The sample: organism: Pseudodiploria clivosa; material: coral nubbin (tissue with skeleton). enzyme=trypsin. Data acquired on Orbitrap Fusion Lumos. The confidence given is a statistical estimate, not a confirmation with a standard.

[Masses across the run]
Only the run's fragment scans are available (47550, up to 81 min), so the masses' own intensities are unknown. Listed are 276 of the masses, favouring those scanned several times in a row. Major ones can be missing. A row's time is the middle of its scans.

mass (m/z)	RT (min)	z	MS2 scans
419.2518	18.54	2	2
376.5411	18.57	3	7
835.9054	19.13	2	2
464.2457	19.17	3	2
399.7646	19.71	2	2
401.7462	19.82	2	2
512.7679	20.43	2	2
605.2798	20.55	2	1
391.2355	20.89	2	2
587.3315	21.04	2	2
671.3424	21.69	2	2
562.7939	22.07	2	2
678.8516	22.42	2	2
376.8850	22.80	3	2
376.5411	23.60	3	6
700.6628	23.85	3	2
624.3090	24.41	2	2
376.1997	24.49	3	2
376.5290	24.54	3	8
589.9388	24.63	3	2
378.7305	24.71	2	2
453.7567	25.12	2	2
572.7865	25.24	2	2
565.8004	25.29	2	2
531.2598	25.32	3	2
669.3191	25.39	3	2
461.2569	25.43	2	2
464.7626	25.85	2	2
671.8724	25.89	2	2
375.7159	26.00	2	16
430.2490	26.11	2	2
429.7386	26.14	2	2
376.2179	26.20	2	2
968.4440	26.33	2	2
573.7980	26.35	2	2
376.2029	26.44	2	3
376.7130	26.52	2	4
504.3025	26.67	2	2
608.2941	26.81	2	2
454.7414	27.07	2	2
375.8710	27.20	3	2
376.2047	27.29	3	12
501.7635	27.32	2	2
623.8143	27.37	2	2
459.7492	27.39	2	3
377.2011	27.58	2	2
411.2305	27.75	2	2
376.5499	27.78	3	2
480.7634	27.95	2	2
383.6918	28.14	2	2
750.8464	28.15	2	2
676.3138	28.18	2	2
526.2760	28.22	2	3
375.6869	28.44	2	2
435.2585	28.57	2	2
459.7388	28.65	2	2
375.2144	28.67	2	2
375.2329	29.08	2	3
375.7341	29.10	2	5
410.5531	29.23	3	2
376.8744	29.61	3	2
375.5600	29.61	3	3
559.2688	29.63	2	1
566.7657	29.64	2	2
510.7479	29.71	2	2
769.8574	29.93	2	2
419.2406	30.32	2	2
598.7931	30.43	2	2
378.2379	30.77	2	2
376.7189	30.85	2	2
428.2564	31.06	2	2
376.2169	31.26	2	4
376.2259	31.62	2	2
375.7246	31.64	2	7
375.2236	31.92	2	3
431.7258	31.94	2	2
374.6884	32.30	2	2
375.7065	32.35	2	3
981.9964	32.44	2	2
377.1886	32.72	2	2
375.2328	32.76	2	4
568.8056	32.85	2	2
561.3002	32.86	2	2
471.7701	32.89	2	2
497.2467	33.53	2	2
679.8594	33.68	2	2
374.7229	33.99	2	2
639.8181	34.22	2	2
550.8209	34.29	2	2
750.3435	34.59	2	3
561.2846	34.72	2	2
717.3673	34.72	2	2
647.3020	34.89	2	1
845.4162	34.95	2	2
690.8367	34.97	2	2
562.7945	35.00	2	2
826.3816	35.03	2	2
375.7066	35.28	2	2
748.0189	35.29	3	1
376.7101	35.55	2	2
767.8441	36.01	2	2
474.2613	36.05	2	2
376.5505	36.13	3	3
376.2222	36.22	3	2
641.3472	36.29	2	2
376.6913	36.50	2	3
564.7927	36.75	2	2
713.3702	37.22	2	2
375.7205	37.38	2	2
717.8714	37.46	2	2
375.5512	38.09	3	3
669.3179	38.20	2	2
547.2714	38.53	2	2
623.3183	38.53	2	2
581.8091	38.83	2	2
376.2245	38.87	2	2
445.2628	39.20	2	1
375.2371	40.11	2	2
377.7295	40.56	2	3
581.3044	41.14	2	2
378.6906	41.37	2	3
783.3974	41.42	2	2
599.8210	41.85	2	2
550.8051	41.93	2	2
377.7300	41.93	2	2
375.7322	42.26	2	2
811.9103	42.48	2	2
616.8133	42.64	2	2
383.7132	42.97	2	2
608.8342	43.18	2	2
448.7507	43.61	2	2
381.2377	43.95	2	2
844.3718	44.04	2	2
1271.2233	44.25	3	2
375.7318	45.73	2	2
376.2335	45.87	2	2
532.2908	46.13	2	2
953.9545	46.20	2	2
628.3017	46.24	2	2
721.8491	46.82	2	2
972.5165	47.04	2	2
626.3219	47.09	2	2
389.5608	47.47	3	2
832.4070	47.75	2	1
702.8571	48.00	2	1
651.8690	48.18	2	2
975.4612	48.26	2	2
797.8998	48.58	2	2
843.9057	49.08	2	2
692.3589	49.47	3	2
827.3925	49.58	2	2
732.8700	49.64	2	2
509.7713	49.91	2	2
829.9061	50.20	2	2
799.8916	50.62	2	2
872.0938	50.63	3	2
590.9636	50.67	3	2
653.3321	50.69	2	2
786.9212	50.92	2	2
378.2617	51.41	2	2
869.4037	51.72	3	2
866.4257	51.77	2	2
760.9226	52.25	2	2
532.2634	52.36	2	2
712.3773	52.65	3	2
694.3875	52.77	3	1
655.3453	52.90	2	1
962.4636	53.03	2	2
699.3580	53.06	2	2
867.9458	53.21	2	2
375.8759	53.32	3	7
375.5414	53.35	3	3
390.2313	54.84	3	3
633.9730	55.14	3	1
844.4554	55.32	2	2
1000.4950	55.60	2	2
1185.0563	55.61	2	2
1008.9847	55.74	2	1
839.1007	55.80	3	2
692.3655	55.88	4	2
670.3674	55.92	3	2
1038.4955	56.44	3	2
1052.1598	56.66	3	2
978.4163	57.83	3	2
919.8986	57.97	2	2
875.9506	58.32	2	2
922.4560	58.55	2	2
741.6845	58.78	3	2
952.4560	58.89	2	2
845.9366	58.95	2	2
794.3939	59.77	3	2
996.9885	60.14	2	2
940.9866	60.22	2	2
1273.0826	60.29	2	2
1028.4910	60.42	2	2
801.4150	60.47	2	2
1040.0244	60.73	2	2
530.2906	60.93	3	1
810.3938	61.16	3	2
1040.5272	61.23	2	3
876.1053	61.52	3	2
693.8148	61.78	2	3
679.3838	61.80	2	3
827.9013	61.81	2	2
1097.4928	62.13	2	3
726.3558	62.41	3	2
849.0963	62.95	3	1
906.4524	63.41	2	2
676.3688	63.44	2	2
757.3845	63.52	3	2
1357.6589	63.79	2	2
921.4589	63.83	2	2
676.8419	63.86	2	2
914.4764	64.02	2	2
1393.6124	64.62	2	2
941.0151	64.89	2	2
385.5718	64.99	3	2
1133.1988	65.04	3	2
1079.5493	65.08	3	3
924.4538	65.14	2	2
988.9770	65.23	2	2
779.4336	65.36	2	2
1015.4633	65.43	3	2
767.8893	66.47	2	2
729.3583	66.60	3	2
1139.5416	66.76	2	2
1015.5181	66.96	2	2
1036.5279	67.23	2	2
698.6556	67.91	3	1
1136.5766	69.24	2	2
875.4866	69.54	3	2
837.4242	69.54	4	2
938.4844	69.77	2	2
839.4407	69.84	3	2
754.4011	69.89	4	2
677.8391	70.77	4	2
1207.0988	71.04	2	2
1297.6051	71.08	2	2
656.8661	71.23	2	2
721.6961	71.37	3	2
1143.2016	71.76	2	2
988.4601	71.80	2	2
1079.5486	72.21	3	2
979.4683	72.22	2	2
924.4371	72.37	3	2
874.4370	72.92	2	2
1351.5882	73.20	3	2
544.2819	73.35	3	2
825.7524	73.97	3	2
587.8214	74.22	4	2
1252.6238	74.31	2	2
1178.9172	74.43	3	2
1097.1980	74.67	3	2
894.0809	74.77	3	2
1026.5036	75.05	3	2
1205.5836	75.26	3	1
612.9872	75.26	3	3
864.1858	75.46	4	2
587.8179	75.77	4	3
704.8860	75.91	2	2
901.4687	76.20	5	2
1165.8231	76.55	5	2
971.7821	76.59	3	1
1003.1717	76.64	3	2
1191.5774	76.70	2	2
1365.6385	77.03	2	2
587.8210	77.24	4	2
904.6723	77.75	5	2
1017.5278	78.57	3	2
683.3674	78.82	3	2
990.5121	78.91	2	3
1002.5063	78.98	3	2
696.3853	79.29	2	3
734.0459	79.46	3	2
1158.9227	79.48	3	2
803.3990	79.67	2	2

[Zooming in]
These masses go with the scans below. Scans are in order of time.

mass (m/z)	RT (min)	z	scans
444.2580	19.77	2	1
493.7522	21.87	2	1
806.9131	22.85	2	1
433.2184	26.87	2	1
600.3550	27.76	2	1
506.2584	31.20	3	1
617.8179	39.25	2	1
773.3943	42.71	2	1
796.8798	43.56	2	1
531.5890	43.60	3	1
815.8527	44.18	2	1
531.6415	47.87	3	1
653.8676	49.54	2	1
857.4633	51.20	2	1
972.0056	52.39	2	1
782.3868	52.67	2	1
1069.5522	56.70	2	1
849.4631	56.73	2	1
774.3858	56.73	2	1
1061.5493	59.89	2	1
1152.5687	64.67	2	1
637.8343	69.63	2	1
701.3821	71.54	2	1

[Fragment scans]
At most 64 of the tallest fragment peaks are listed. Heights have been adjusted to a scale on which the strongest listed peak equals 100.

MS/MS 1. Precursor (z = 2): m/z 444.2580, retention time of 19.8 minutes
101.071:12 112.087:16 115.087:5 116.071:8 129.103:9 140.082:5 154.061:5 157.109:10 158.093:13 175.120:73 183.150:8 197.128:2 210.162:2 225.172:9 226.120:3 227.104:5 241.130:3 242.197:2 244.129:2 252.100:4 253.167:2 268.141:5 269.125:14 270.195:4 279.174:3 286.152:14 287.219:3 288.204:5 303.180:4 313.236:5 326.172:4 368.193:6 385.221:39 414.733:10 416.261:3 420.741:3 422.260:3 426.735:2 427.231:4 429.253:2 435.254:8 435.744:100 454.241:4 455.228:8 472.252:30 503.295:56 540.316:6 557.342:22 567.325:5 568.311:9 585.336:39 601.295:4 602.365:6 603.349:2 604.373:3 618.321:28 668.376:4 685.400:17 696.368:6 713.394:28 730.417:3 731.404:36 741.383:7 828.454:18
Labelled peaks:
- y1, 175.120
- y2, 303.180
- y3, 416.261
- y4, 503.295
- y5, 618.321
- y6, 731.404
- b2, 270.195
- b3, 385.221
- b4, 472.252
- b5, 585.336
- b6, 713.394
- y1-H2O, 157.109
- y1-NH3, 158.093
- y2-NH3, 286.152
- y5-NH3, 601.295
- b2-NH3, 253.167
- b3-NH3, 368.193
- b4-H2O, 454.241
- b4-NH3, 455.228
- b5-H2O, 567.325
- b5-NH3, 568.311
- b6-NH3, 696.368
- a2, 242.197
- a5, 557.342
- a6, 685.400
- precursor-H2O^2, 435.254
- precursor-NH3^2, 435.744
- imm. Q, 101.071
- imm. R-NH3, 112.087
Candidate sequences:
* RLN[Deamidated]SIQR (confidence 0.99)

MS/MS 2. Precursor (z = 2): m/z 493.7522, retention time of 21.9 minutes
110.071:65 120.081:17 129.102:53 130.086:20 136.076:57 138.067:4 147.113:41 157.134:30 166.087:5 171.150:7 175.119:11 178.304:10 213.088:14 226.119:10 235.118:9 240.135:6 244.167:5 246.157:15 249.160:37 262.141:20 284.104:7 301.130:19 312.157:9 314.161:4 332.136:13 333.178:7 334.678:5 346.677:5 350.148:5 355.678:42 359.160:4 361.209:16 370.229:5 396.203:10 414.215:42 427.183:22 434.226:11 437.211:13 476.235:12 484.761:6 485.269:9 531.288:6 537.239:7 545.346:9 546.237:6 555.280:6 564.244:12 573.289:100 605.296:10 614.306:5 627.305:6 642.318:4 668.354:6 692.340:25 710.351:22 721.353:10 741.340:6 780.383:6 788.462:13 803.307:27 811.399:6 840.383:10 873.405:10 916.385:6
Labelled peaks:
- y1, 147.113
- y2, 262.141
- y3, 361.209
- y4, 476.235
- y5, 573.289
- y6, 710.351
- y6^2, 355.678
- y7, 873.405
- y7^2, 437.211
- b3, 414.215
- b7, 840.383
- y1-H2O, 129.102
- y1-NH3, 130.086
- y5-H2O, 555.280
- y6-H2O, 692.340
- y6-H2O^2, 346.677
- b3-H2O, 396.203
- a2, 249.160
- PN[Deamidated] internal, 213.088
- HP internal, 235.118
- YH internal, 301.130
- PN[Deamidated]V internal, 312.157
- HPN[Deamidated] internal, 350.148
- PN[Deamidated]VD internal, 427.183
- imm. H, 110.071
- imm. Y, 136.076
Candidate sequences:
* IYHPN[Deamidated]VDK (confidence 0.99)

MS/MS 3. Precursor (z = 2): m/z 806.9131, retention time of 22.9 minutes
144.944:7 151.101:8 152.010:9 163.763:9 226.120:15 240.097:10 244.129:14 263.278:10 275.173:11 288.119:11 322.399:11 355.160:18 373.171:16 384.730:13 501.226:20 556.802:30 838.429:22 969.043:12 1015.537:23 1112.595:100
Labelled peaks:
- y2, 275.173
- y9, 1015.537
- y10, 1112.595
- y10^2, 556.802
- b2, 244.129
- b3, 373.171
- b4, 501.226
- b2-H2O, 226.120
- b3-H2O, 355.160
Candidate sequences:
* N[Deamidated]KEQPPTTQEAIQK (confidence 0.90)

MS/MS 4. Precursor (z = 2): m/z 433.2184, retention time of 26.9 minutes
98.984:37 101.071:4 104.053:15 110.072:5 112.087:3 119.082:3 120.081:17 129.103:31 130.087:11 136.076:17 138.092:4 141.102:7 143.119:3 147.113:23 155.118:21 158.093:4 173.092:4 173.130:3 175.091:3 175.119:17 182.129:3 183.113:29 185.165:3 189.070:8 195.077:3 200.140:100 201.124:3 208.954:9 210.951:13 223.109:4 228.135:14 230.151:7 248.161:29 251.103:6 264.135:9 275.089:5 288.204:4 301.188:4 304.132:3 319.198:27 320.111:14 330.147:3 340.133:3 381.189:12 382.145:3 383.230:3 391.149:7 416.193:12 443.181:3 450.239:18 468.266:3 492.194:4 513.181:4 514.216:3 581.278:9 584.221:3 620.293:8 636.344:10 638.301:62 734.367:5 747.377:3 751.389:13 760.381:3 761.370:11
Labelled peaks:
- y1, 147.113
- y2, 248.161
- y3, 319.198
- y4, 450.239
- y5, 581.278
- y6, 638.301
- y7, 751.389
- b2, 228.135
- b4, 416.193
- y1-H2O, 129.103
- y1-NH3, 130.087
- y2-H2O, 230.151
- y3-H2O, 301.188
- y6-H2O, 620.293
- a2, 200.140
- AT internal, 173.092
- GM internal, 189.070
- MAT internal, 304.132
- GMM internal, 320.111
- GMMA internal, 391.149
- imm. M, 104.053
Candidate sequences:
* NLGMMATK (confidence 0.99)

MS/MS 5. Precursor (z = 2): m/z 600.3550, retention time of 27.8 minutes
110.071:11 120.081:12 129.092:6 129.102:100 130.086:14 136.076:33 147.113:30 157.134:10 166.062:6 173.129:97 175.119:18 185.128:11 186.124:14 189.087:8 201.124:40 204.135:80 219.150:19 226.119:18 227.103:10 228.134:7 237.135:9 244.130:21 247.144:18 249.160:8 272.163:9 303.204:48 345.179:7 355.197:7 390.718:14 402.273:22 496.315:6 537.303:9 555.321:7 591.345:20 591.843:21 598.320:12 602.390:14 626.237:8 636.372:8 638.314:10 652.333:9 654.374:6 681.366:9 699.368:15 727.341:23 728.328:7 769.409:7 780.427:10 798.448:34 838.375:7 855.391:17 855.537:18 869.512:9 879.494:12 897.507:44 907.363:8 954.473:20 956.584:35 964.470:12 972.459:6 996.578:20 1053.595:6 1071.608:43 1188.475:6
Labelled peaks:
- y1, 147.113
- y2, 204.135
- y3, 303.204
- y4, 402.273
- y6, 602.390
- y9, 855.537
- y10, 956.584
- y11, 1071.608
- b2, 244.130
- b3, 345.179
- b6, 598.320
- b7, 699.368
- b8, 798.448
- b9, 897.507
- b10, 996.578
- b11, 1053.595
- y1-H2O, 129.102
- y1-NH3, 130.086
- y2-H2O, 186.124
- b2-H2O, 226.119
- b2-NH3, 227.103
- b7-H2O, 681.366
- b8-H2O, 780.427
- b8-H2O^2, 390.718
- b9-H2O, 879.494
- a9, 869.512
- precursor-H2O^2, 591.345
- precursor-NH3^2, 591.843
- VT-CO internal, 173.129
- VT internal, 201.124
- TGPV internal, 355.197
- PVTVV internal, 496.315
Candidate sequences:
* KN[Deamidated]TGPVTVVVGK (confidence 0.99)

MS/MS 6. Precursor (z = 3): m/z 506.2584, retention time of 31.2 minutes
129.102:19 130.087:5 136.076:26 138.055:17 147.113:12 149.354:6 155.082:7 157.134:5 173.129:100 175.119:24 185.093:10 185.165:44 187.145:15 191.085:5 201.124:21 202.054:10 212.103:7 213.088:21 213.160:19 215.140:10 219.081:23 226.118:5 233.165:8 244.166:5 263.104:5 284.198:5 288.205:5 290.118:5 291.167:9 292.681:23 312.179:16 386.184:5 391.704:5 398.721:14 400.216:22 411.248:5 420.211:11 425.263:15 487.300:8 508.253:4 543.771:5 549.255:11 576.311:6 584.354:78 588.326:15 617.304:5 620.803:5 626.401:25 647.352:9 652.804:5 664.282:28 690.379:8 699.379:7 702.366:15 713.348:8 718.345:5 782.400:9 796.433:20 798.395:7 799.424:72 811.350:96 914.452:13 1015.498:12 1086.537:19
Labelled peaks:
- y1, 175.119
- y2, 312.179
- y3, 425.263
- y4, 588.326
- y5, 702.366
- y6, 799.424
- y6^2, 400.216
- y7, 914.452
- y8, 1015.498
- y8^2, 508.253
- y9, 1086.537
- y9^2, 543.771
- y11^2, 652.804
- b2, 213.160
- b7, 718.345
- y6-NH3, 782.400
- y6-NH3^2, 391.704
- a2, 185.165
- SMA internal, 290.118
- imm. Y, 136.076
Candidate sequences:
* VLSMATN[Deamidated]PNYLHR (confidence 0.99)

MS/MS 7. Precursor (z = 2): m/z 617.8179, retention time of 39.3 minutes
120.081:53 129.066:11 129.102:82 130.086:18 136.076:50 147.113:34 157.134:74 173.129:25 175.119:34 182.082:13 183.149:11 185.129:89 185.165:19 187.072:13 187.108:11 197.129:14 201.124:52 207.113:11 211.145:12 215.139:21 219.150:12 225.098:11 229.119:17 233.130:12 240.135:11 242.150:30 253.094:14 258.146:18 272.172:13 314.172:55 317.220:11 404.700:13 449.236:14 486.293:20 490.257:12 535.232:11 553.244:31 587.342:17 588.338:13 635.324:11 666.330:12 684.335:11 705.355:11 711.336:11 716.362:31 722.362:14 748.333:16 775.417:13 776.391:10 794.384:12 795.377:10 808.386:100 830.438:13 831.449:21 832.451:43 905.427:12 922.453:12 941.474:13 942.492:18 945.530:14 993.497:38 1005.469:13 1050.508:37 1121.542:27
Labelled peaks:
- y1, 182.082
- y4, 553.244
- y5, 666.330
- y6, 794.384
- y7, 922.453
- y8, 993.497
- y9, 1050.508
- y10, 1121.542
- b2, 185.129
- b3, 242.150
- y4-H2O, 535.232
- y6-H2O, 776.391
- y7-NH3, 905.427
- a2, 157.134
- imm. F, 120.081
- imm. Y, 136.076
Candidate sequences:
* LAGAQQIHSFY (confidence 0.99)

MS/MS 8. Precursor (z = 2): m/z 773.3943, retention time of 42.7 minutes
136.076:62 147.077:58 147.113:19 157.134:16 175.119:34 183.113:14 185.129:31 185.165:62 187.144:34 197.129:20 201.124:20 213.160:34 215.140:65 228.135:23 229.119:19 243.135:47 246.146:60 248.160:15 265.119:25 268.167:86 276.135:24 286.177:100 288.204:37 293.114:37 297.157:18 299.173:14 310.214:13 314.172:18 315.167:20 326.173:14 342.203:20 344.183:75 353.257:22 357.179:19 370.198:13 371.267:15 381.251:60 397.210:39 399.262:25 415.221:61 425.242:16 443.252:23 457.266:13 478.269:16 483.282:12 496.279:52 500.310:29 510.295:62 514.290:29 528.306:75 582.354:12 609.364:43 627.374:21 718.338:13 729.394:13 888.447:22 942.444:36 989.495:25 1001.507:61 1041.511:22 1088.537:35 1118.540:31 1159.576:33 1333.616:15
Labelled peaks:
- y1, 175.119
- y2, 288.204
- y6, 718.338
- y8, 888.447
- y9, 989.495
- y10, 1118.540
- b2, 228.135
- b3, 315.167
- b3-H2O, 297.157
Candidate sequences:
* INSIETGLAEDDLR (confidence 0.90)

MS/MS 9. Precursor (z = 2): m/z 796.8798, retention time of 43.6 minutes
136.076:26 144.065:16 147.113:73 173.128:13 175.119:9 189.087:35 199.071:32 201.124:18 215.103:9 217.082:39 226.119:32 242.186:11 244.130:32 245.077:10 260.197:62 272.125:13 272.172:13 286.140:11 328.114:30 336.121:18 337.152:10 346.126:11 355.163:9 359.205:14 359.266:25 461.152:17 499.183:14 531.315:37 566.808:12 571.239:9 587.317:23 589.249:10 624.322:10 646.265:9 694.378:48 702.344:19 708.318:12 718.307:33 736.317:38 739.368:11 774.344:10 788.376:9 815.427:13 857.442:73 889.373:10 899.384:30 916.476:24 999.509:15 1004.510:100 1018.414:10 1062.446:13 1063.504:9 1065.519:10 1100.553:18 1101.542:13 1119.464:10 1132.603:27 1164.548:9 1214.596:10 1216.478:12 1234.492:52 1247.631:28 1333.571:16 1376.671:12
Labelled peaks:
- y1, 147.113
- y2, 260.197
- y3, 359.266
- y5, 531.315
- y6, 694.378
- y7, 857.442
- y8, 1004.510
- y9, 1132.603
- y9^2, 566.808
- y10, 1247.631
- y10^2, 624.322
- y11, 1376.671
- y12^2, 739.368
- b2, 217.082
- b3, 346.126
- b4, 461.152
- b5, 589.249
- b6, 736.317
- b7, 899.384
- b8, 1062.446
- b9, 1119.464
- b10, 1234.492
- b11, 1333.571
- y2-H2O, 242.186
- b2-H2O, 199.071
- b3-H2O, 328.114
- b5-H2O, 571.239
- b6-H2O, 718.307
- b10-H2O, 1216.478
- a2, 189.087
- a6, 708.318
- DV internal, 215.103
- DK internal, 244.130
- ED internal, 245.077
- GDV internal, 272.125
- YGD internal, 336.121
- YYGD internal, 499.183
- imm. Y, 136.076
Candidate sequences:
* N[Deamidated]TEDKFYYGDVLK (confidence 0.99)

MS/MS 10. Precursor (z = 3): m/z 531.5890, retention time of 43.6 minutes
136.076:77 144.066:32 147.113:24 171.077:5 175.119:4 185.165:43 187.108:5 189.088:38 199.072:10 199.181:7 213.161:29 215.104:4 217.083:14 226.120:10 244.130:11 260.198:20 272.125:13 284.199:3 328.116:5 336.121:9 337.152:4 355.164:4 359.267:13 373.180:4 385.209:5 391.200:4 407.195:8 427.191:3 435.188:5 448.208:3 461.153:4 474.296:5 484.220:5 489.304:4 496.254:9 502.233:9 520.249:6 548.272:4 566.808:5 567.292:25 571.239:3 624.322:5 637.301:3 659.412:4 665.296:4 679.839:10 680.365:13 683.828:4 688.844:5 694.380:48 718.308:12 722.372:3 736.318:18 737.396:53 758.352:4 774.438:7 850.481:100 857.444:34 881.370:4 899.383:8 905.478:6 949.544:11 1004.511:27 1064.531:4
Same neutral mass as scan 9, in a different charge state and at about the same time. Shared peaks include that scan's y1, y2, y3, y6, y7, y8, y9^2 and y10^2.
Labelled peaks:
- y1, 147.113
- y2, 260.198
- y3, 359.267
- y4, 474.296
- y6, 694.380
- y7, 857.444
- y8, 1004.511
- y9^2, 566.808
- y10^2, 624.322
- y11^2, 688.844
- b2, 217.083
- b4, 461.153
- b6, 736.318
- b7, 899.383
- y11-H2O^2, 679.839
- b2-H2O, 199.072
- b3-H2O, 328.116
- b5-H2O, 571.239
- b6-H2O, 718.308
- b7-H2O, 881.370
- a2, 189.088
- VL-CO internal, 185.165
- DV-CO internal, 187.108
- VL internal, 213.161
- DV internal, 215.104
- DK internal, 244.130
- GDV internal, 272.125
- YGD internal, 336.121
- GDVL internal, 385.209
- DKF internal, 391.200
- YGDV internal, 435.188
- imm. Y, 136.076
Candidate sequences:
* N[Deamidated]TEDKFYYGDVLK (confidence 0.98)

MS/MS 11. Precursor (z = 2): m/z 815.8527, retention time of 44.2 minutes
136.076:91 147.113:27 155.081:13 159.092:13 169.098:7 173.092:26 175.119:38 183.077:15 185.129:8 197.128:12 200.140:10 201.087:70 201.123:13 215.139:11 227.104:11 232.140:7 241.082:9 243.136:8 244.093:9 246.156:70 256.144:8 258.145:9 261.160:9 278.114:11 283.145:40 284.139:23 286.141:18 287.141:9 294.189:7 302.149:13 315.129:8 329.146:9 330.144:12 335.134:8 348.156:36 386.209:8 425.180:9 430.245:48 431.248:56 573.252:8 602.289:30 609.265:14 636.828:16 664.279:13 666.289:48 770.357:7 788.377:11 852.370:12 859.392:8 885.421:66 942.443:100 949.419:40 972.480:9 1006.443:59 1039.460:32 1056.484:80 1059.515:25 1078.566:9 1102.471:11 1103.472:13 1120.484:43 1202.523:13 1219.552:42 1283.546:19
Labelled peaks:
- y1, 175.119
- y2, 246.156
- y5, 609.265
- y6, 666.289
- y7, 852.370
- y8, 949.419
- y9, 1006.443
- y10, 1120.484
- y11, 1283.546
- b2, 201.087
- b3, 348.156
- y6-CH4SO, 602.289
- y8-CH4SO, 885.421
- y9-CH4SO, 942.443
- y10-CH4SO, 1056.484
- y10-H2O, 1102.471
- y11-CH4SO, 1219.552
- b2-H2O, 183.077
- b3-H2O, 330.144
- b6-H2O, 664.279
- a2, 173.092
- GP internal, 155.081
- PW-CO internal, 256.144
- YN internal, 278.114
- PW internal, 284.139
- YNG internal, 335.134
- FYN internal, 425.180
- imm. Y, 136.076
- imm. W, 159.092
- y10-H2O isotope, 1103.472
Candidate sequences:
* EAFYNGPWGTM[Oxidation]N[Deamidated]AR (confidence 0.99)

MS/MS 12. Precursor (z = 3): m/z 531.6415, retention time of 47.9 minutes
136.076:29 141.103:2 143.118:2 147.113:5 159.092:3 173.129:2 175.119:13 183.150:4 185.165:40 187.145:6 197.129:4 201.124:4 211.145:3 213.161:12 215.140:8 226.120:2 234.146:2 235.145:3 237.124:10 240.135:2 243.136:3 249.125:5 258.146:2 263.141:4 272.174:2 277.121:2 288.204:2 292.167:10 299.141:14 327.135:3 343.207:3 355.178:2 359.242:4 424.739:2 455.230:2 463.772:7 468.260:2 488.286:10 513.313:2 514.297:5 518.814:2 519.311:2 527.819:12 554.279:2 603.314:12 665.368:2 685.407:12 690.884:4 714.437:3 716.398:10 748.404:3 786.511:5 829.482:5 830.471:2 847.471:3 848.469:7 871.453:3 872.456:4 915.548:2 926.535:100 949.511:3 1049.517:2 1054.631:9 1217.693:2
Labelled peaks:
- y1, 175.119
- y2, 288.204
- y3, 359.242
- y4, 488.286
- y5, 603.314
- y6, 716.398
- y7, 829.482
- y8, 926.535
- y8^2, 463.772
- y9, 1054.631
- y9^2, 527.819
- y10, 1217.693
- y11^2, 690.884
- b2, 213.161
- y9-H2O^2, 518.814
- y9-NH3^2, 519.311
- a2, 185.165
- PL-CO internal, 183.150
- PL internal, 211.145
- VY-CO internal, 235.145
- VY internal, 263.141
- YK internal, 292.167
- YY-CO internal, 299.141
- YY internal, 327.135
- YYK internal, 455.230
- imm. Y, 136.076
Candidate sequences:
* LVYYKPLLDEAIR (confidence 0.99)

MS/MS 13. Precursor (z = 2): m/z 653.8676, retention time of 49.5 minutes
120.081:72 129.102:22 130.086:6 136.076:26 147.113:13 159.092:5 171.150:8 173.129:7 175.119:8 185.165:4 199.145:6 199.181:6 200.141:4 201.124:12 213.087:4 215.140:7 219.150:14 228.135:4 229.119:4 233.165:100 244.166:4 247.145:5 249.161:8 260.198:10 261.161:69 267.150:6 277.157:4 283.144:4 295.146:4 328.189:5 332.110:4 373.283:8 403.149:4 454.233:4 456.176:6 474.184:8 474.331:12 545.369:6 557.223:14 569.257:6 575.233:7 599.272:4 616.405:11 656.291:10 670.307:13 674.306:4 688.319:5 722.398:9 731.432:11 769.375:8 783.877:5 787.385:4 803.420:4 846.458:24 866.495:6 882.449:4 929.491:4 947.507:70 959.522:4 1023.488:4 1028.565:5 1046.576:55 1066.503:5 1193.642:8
Labelled peaks:
- y1, 147.113
- y2, 260.198
- y3, 373.283
- y4, 474.331
- y5, 545.369
- y6, 616.405
- y7, 731.432
- y8, 846.458
- y9, 947.507
- y10, 1046.576
- y11, 1193.642
- b2, 261.161
- y1-H2O, 129.102
- y1-NH3, 130.086
- y9-H2O, 929.491
- y10-H2O, 1028.565
- b6-NH3, 674.306
- a2, 233.165
- VT-CO internal, 173.129
- VT internal, 201.124
- TI internal, 215.140
- FV-CO internal, 219.150
- FV internal, 247.145
- TN[Deamidated]D internal, 332.110
- TN[Deamidated]DA internal, 403.149
- imm. F, 120.081
Candidate sequences:
* LFVTN[Deamidated]DAATIIK (confidence 0.99)

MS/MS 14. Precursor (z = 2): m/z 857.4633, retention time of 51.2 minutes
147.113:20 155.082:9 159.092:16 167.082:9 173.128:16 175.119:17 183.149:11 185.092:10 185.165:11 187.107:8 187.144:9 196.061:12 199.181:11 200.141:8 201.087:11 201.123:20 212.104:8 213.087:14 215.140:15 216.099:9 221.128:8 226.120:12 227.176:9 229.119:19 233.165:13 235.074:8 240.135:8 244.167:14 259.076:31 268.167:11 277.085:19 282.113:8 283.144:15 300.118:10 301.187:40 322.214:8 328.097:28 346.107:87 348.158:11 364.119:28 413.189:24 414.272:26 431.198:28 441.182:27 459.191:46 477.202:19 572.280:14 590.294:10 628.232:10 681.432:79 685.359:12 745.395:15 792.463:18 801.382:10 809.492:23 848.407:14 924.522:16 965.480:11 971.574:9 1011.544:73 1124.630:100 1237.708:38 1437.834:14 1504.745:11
Labelled peaks:
- y1, 147.113
- y2, 244.167
- y3, 301.187
- y4, 414.272
- y7, 681.432
- y8, 809.492
- y9, 924.522
- y10, 1011.544
- y11, 1124.630
- y12, 1237.708
- y14, 1437.834
- b2, 277.085
- b3, 364.119
- b4, 477.202
- b5, 590.294
- y8-NH3, 792.463
- b2-CH4SO, 213.087
- b2-H2O, 259.076
- b3-CH4SO, 300.118
- b3-H2O, 346.107
- b4-H2O, 459.191
- b5-H2O, 572.280
- b6-H2O, 685.359
- PG internal, 155.082
- SL-CO internal, 173.128
- LI-CO internal, 199.181
- SL internal, 201.123
- QP internal, 226.120
- LI internal, 227.176
- M[Oxidation]S internal, 235.074
- PGL internal, 268.167
- M[Oxidation]SL internal, 348.158
Candidate sequences:
* EM[Oxidation]SLILSDQPGLLGPK (confidence 0.99)

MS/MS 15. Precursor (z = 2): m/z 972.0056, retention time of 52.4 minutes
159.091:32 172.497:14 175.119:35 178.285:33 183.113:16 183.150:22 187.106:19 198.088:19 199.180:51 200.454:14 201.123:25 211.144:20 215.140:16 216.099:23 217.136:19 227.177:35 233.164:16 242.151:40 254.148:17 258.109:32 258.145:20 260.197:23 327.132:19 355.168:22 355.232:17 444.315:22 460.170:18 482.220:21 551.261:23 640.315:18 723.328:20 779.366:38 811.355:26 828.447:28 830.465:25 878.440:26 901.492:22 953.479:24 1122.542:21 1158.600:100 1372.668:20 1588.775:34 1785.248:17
Labelled peaks:
- y2, 260.197
- y4, 444.315
- y8, 830.465
- y9, 901.492
- y12, 1158.600
- y14, 1372.668
- y16, 1588.775
- b2, 227.177
- b3, 355.232
- a2, 199.180
- GEA internal, 258.109
- QSED internal, 460.170
Candidate sequences:
* IIQSEDVGEAAEGAEALIK (confidence 0.90)

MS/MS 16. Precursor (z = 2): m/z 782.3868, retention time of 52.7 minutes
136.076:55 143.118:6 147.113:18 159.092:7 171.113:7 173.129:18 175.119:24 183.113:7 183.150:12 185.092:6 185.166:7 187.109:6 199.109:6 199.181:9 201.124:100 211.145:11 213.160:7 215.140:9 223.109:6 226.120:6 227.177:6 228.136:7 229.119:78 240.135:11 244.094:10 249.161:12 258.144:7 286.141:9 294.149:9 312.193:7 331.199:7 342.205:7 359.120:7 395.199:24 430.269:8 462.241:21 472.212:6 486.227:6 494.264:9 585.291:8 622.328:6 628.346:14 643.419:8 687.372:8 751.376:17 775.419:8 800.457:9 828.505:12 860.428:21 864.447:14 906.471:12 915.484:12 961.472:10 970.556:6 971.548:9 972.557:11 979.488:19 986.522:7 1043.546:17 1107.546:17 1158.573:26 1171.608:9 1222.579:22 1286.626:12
Labelled peaks:
- y1, 147.113
- y2, 294.149
- y3, 395.199
- y4, 494.264
- y5, 622.328
- y6, 751.376
- y7, 864.447
- y8, 979.488
- y10, 1107.546
- y11, 1222.579
- b2, 229.119
- b3, 342.205
- b6, 585.291
- y3-CH4SO, 331.199
- y4-CH4SO, 430.269
- y6-CH4SO, 687.372
- y7-CH4SO, 800.457
- y8-CH4SO, 915.484
- y8-H2O, 961.472
- y9-CH4SO, 986.522
- y10-CH4SO, 1043.546
- y11-CH4SO, 1158.573
- a2, 201.124
- LL-CO internal, 199.181
- LL internal, 227.177
- QV internal, 228.136
- DGA internal, 244.094
- LDG internal, 286.141
- DGAD internal, 359.120
- DLEQ internal, 486.227
Candidate sequences:
* DLLDGADLEQVTM[Oxidation]K (confidence 0.99)

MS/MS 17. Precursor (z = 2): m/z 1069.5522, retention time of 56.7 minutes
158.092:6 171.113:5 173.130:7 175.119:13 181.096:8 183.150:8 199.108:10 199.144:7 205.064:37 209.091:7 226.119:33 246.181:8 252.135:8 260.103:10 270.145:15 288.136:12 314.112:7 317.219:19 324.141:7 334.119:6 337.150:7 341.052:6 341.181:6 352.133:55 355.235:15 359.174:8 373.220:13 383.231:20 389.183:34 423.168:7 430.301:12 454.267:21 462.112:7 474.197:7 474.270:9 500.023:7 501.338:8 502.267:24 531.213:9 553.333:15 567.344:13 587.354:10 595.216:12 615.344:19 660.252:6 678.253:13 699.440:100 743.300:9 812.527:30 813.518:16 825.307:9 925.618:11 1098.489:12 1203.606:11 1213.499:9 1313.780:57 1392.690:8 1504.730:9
Labelled peaks:
- y8, 812.527
- y9, 925.618
- y12, 1313.780
- b2, 205.064
- b3, 352.133
- b4, 423.168
- b6, 595.216
- b8, 825.307
- b11, 1213.499
- b3-CH4SO, 288.136
- b3-H2O, 334.119
- b4-CH4SO, 359.174
- b7-H2O, 678.253
- a3, 324.141
- PTA-H2O internal, 252.135
- PTA internal, 270.145
- PTAI internal, 383.231
- PQY internal, 389.183
- PTAIA internal, 454.267
- PQYI internal, 502.267
Candidate sequences:
* M[Oxidation]GFAGN[Deamidated]TEPQYIVPTAIAIK (confidence 0.80)

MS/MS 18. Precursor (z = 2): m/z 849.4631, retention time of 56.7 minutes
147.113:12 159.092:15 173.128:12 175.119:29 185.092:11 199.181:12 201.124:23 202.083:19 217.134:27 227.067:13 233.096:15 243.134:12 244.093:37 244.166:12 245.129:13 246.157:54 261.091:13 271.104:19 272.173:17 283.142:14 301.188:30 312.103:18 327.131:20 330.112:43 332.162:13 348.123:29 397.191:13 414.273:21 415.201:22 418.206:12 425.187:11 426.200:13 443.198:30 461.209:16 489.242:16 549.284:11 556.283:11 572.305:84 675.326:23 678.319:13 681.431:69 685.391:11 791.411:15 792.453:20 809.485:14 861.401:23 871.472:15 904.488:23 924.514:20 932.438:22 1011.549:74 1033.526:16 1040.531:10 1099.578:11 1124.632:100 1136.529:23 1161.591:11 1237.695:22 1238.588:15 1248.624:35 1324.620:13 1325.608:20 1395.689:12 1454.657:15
Relative to scan 14, this peptide measures about 16.00 Da lighter. The peaks in common include that scan's y2, y3, y4, y7, y8, y9, y10 and y11. Moved by the same mass: that scan's b2 to 261.091, b3 to 348.123, b4 to 461.209.
Labelled peaks:
- y1, 147.113
- y2, 244.166
- y3, 301.188
- y4, 414.273
- y7, 681.431
- y8, 809.485
- y9, 924.514
- y10, 1011.549
- y11, 1124.632
- b2, 261.091
- b3, 348.123
- b4, 461.209
- b3-H2O, 330.112
- b4-H2O, 443.198
- b5-H2O, 556.283
- a2, 233.096
- QPG internal, 283.142
- MSL internal, 332.162
Candidate sequences:
* EMSLILSDQPGLLGPK (confidence 0.99)

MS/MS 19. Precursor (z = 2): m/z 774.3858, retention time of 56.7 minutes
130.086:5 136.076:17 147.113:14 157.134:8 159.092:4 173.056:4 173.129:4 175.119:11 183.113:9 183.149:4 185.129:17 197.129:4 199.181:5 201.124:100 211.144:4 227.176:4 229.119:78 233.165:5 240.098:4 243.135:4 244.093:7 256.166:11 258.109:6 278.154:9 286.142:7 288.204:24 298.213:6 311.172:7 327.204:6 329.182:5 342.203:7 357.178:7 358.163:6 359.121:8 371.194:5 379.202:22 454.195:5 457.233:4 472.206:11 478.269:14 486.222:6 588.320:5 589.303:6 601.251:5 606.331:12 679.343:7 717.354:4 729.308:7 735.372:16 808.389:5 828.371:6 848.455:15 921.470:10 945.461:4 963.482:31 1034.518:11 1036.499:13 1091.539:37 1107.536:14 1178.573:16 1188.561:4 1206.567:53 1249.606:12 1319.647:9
Relative to scan 16, the neutral mass is about 16.00 Da lighter. Recurring here: scan 16's b2, b3 and y1. Moved by the same mass: scan 16's y2 to 278.154, y3 to 379.202, y4 to 478.269, y5 to 606.331, y6 to 735.372.
Labelled peaks:
- y1, 147.113
- y2, 278.154
- y3, 379.202
- y4, 478.269
- y5, 606.331
- y6, 735.372
- y7, 848.455
- y8, 963.482
- y9, 1034.518
- y10, 1091.539
- y11, 1206.567
- y12, 1319.647
- b2, 229.119
- b3, 342.203
- b4, 457.233
- y1-NH3, 130.086
- y5-H2O, 588.320
- y5-NH3, 589.303
- y6-H2O, 717.354
- y11-H2O, 1188.561
- a2, 201.124
- DG internal, 173.056
- LL-CO internal, 199.181
- LL internal, 227.176
- EQ-H2O internal, 240.098
- LE internal, 243.135
- DGA internal, 244.093
- EQ internal, 258.109
- LDG internal, 286.142
- QVT-H2O internal, 311.172
- QVT internal, 329.182
- EQV internal, 357.178
- DLE internal, 358.163
- DGAD internal, 359.121
- LEQ internal, 371.194
- DLEQ internal, 486.222
Candidate sequences:
* DLLDGADLEQVTMK (confidence 0.99)

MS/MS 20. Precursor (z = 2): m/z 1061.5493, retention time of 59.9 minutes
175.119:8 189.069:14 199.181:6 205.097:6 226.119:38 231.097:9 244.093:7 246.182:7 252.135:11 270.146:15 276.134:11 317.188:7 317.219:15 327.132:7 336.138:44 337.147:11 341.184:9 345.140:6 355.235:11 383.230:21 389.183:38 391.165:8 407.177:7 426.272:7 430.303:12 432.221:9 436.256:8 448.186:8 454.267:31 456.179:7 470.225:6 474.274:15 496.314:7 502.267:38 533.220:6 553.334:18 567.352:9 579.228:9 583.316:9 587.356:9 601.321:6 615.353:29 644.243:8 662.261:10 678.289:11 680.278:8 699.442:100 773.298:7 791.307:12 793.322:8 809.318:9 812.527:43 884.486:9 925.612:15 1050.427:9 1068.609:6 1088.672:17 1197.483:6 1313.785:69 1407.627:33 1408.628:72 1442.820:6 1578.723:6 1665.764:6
Labelled peaks:
- y8, 812.527
- y9, 925.612
- y10, 1088.672
- y12, 1313.785
- y13, 1442.820
- b2, 189.069
- b3, 336.138
- b4, 407.177
- b6, 579.228
- b7, 680.278
- b8, 809.318
- b11, 1197.483
- b7-H2O, 662.261
- b8-H2O, 791.307
- AGN[Deamidated] internal, 244.093
- PTA-H2O internal, 252.135
- PTA internal, 270.146
- GFA internal, 276.134
- AGN[Deamidated]T internal, 345.140
- PTAI internal, 383.230
- PQY internal, 389.183
- FAGN[Deamidated] internal, 391.165
- PTAIA internal, 454.267
- PQYI internal, 502.267
- PTAIAI internal, 567.352
Candidate sequences:
* MGFAGN[Deamidated]TEPQYIVPTAIAIK (confidence 0.90)

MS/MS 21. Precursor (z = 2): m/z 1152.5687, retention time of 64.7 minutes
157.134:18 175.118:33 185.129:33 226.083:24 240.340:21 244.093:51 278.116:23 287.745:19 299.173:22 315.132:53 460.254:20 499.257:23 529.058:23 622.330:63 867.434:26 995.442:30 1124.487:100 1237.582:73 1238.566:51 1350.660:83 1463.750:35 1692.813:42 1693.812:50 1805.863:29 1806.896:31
Labelled peaks: no ion series assigned
Candidate sequences: no peptide assigned

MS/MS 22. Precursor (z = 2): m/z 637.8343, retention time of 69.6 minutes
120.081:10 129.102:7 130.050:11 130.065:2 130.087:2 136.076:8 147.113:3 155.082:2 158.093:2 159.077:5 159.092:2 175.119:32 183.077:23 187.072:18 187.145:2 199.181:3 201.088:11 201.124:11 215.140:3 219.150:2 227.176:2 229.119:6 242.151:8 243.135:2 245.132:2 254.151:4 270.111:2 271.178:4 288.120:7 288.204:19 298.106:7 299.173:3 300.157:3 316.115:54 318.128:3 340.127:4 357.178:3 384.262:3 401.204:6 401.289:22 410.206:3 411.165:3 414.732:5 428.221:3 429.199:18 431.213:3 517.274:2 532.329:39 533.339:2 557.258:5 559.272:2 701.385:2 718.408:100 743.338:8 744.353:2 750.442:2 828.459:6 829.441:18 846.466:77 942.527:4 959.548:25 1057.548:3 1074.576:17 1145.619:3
Labelled peaks:
- y1, 175.119
- y2, 288.204
- y3, 401.289
- y4, 532.329
- y5, 718.408
- y6, 846.466
- y7, 959.548
- y8, 1074.576
- y9, 1145.619
- b1, 130.050
- b2, 201.088
- b3, 316.115
- b4, 429.199
- b5, 557.258
- b6, 743.338
- y1-NH3, 158.093
- y2-NH3, 271.178
- y3-NH3, 384.262
- y5-NH3, 701.385
- y6-NH3, 829.441
- y7-NH3, 942.527
- y8-NH3, 1057.548
- b2-H2O, 183.077
- b3-H2O, 298.106
- a3, 288.120
- a4, 401.204
- AD-CO internal, 159.077
- AD internal, 187.072
- IL-CO internal, 199.181
- DL-CO internal, 201.124
- IL internal, 227.176
- DL internal, 229.119
- LQ internal, 242.151
- MI internal, 245.132
- ADL internal, 300.157
- WM internal, 318.128
- DLQ internal, 357.178
- WMI internal, 431.213
- LQWM internal, 559.272
- imm. W, 159.092
Candidate sequences:
* [Acetyl]-SADLQWMILR (confidence 0.99)

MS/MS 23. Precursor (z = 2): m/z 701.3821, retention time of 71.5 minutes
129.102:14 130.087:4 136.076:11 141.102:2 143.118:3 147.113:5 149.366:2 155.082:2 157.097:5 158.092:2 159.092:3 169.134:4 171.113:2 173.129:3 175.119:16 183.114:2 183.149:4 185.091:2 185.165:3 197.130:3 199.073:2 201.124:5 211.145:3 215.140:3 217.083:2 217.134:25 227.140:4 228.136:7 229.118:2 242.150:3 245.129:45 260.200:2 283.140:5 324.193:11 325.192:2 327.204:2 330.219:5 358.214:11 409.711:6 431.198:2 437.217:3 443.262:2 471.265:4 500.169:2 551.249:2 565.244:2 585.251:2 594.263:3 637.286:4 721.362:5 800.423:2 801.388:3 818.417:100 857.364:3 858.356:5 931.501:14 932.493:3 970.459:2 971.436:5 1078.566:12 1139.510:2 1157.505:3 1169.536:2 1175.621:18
Labelled peaks:
- y1, 175.119
- y3, 437.217
- y6, 721.362
- y7, 818.417
- y7^2, 409.711
- y8, 931.501
- y9, 1078.566
- y10, 1175.621
- b2, 227.140
- b3, 324.193
- b4, 471.265
- y1-NH3, 158.092
- y7-NH3, 801.388
- PG internal, 155.082
- LP-CO internal, 183.149
- LP internal, 211.145
- PF-CO internal, 217.134
- QV internal, 228.136
- PF internal, 245.129
- PGQ internal, 283.140
- LPF internal, 358.214
Candidate sequences:
* [Acetyl]-ALPFLPGQVFDR (confidence 0.99)

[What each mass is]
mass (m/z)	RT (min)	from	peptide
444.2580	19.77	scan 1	RLN[Deamidated]SIQR
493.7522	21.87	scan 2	IYHPN[Deamidated]VDK
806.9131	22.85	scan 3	N[Deamidated]KEQPPTTQEAIQK
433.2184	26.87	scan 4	NLGMMATK
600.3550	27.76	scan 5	KN[Deamidated]TGPVTVVVGK
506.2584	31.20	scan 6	VLSMATN[Deamidated]PNYLHR
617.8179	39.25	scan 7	LAGAQQIHSFY
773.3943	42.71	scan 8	INSIETGLAEDDLR
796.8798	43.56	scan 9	N[Deamidated]TEDKFYYGDVLK
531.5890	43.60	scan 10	N[Deamidated]TEDKFYYGDVLK
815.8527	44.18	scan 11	EAFYNGPWGTM[Oxidation]N[Deamidated]AR
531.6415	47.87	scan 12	LVYYKPLLDEAIR
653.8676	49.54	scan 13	LFVTN[Deamidated]DAATIIK
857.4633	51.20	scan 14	EM[Oxidation]SLILSDQPGLLGPK
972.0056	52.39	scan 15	IIQSEDVGEAAEGAEALIK
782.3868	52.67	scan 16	DLLDGADLEQVTM[Oxidation]K
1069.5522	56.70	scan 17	M[Oxidation]GFAGN[Deamidated]TEPQYIVPTAIAIK (uncertain)
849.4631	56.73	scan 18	EMSLILSDQPGLLGPK
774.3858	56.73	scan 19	DLLDGADLEQVTMK
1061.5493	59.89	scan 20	MGFAGN[Deamidated]TEPQYIVPTAIAIK
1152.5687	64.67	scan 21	unassigned
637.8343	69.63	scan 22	[Acetyl]-SADLQWMILR
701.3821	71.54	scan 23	[Acetyl]-ALPFLPGQVFDR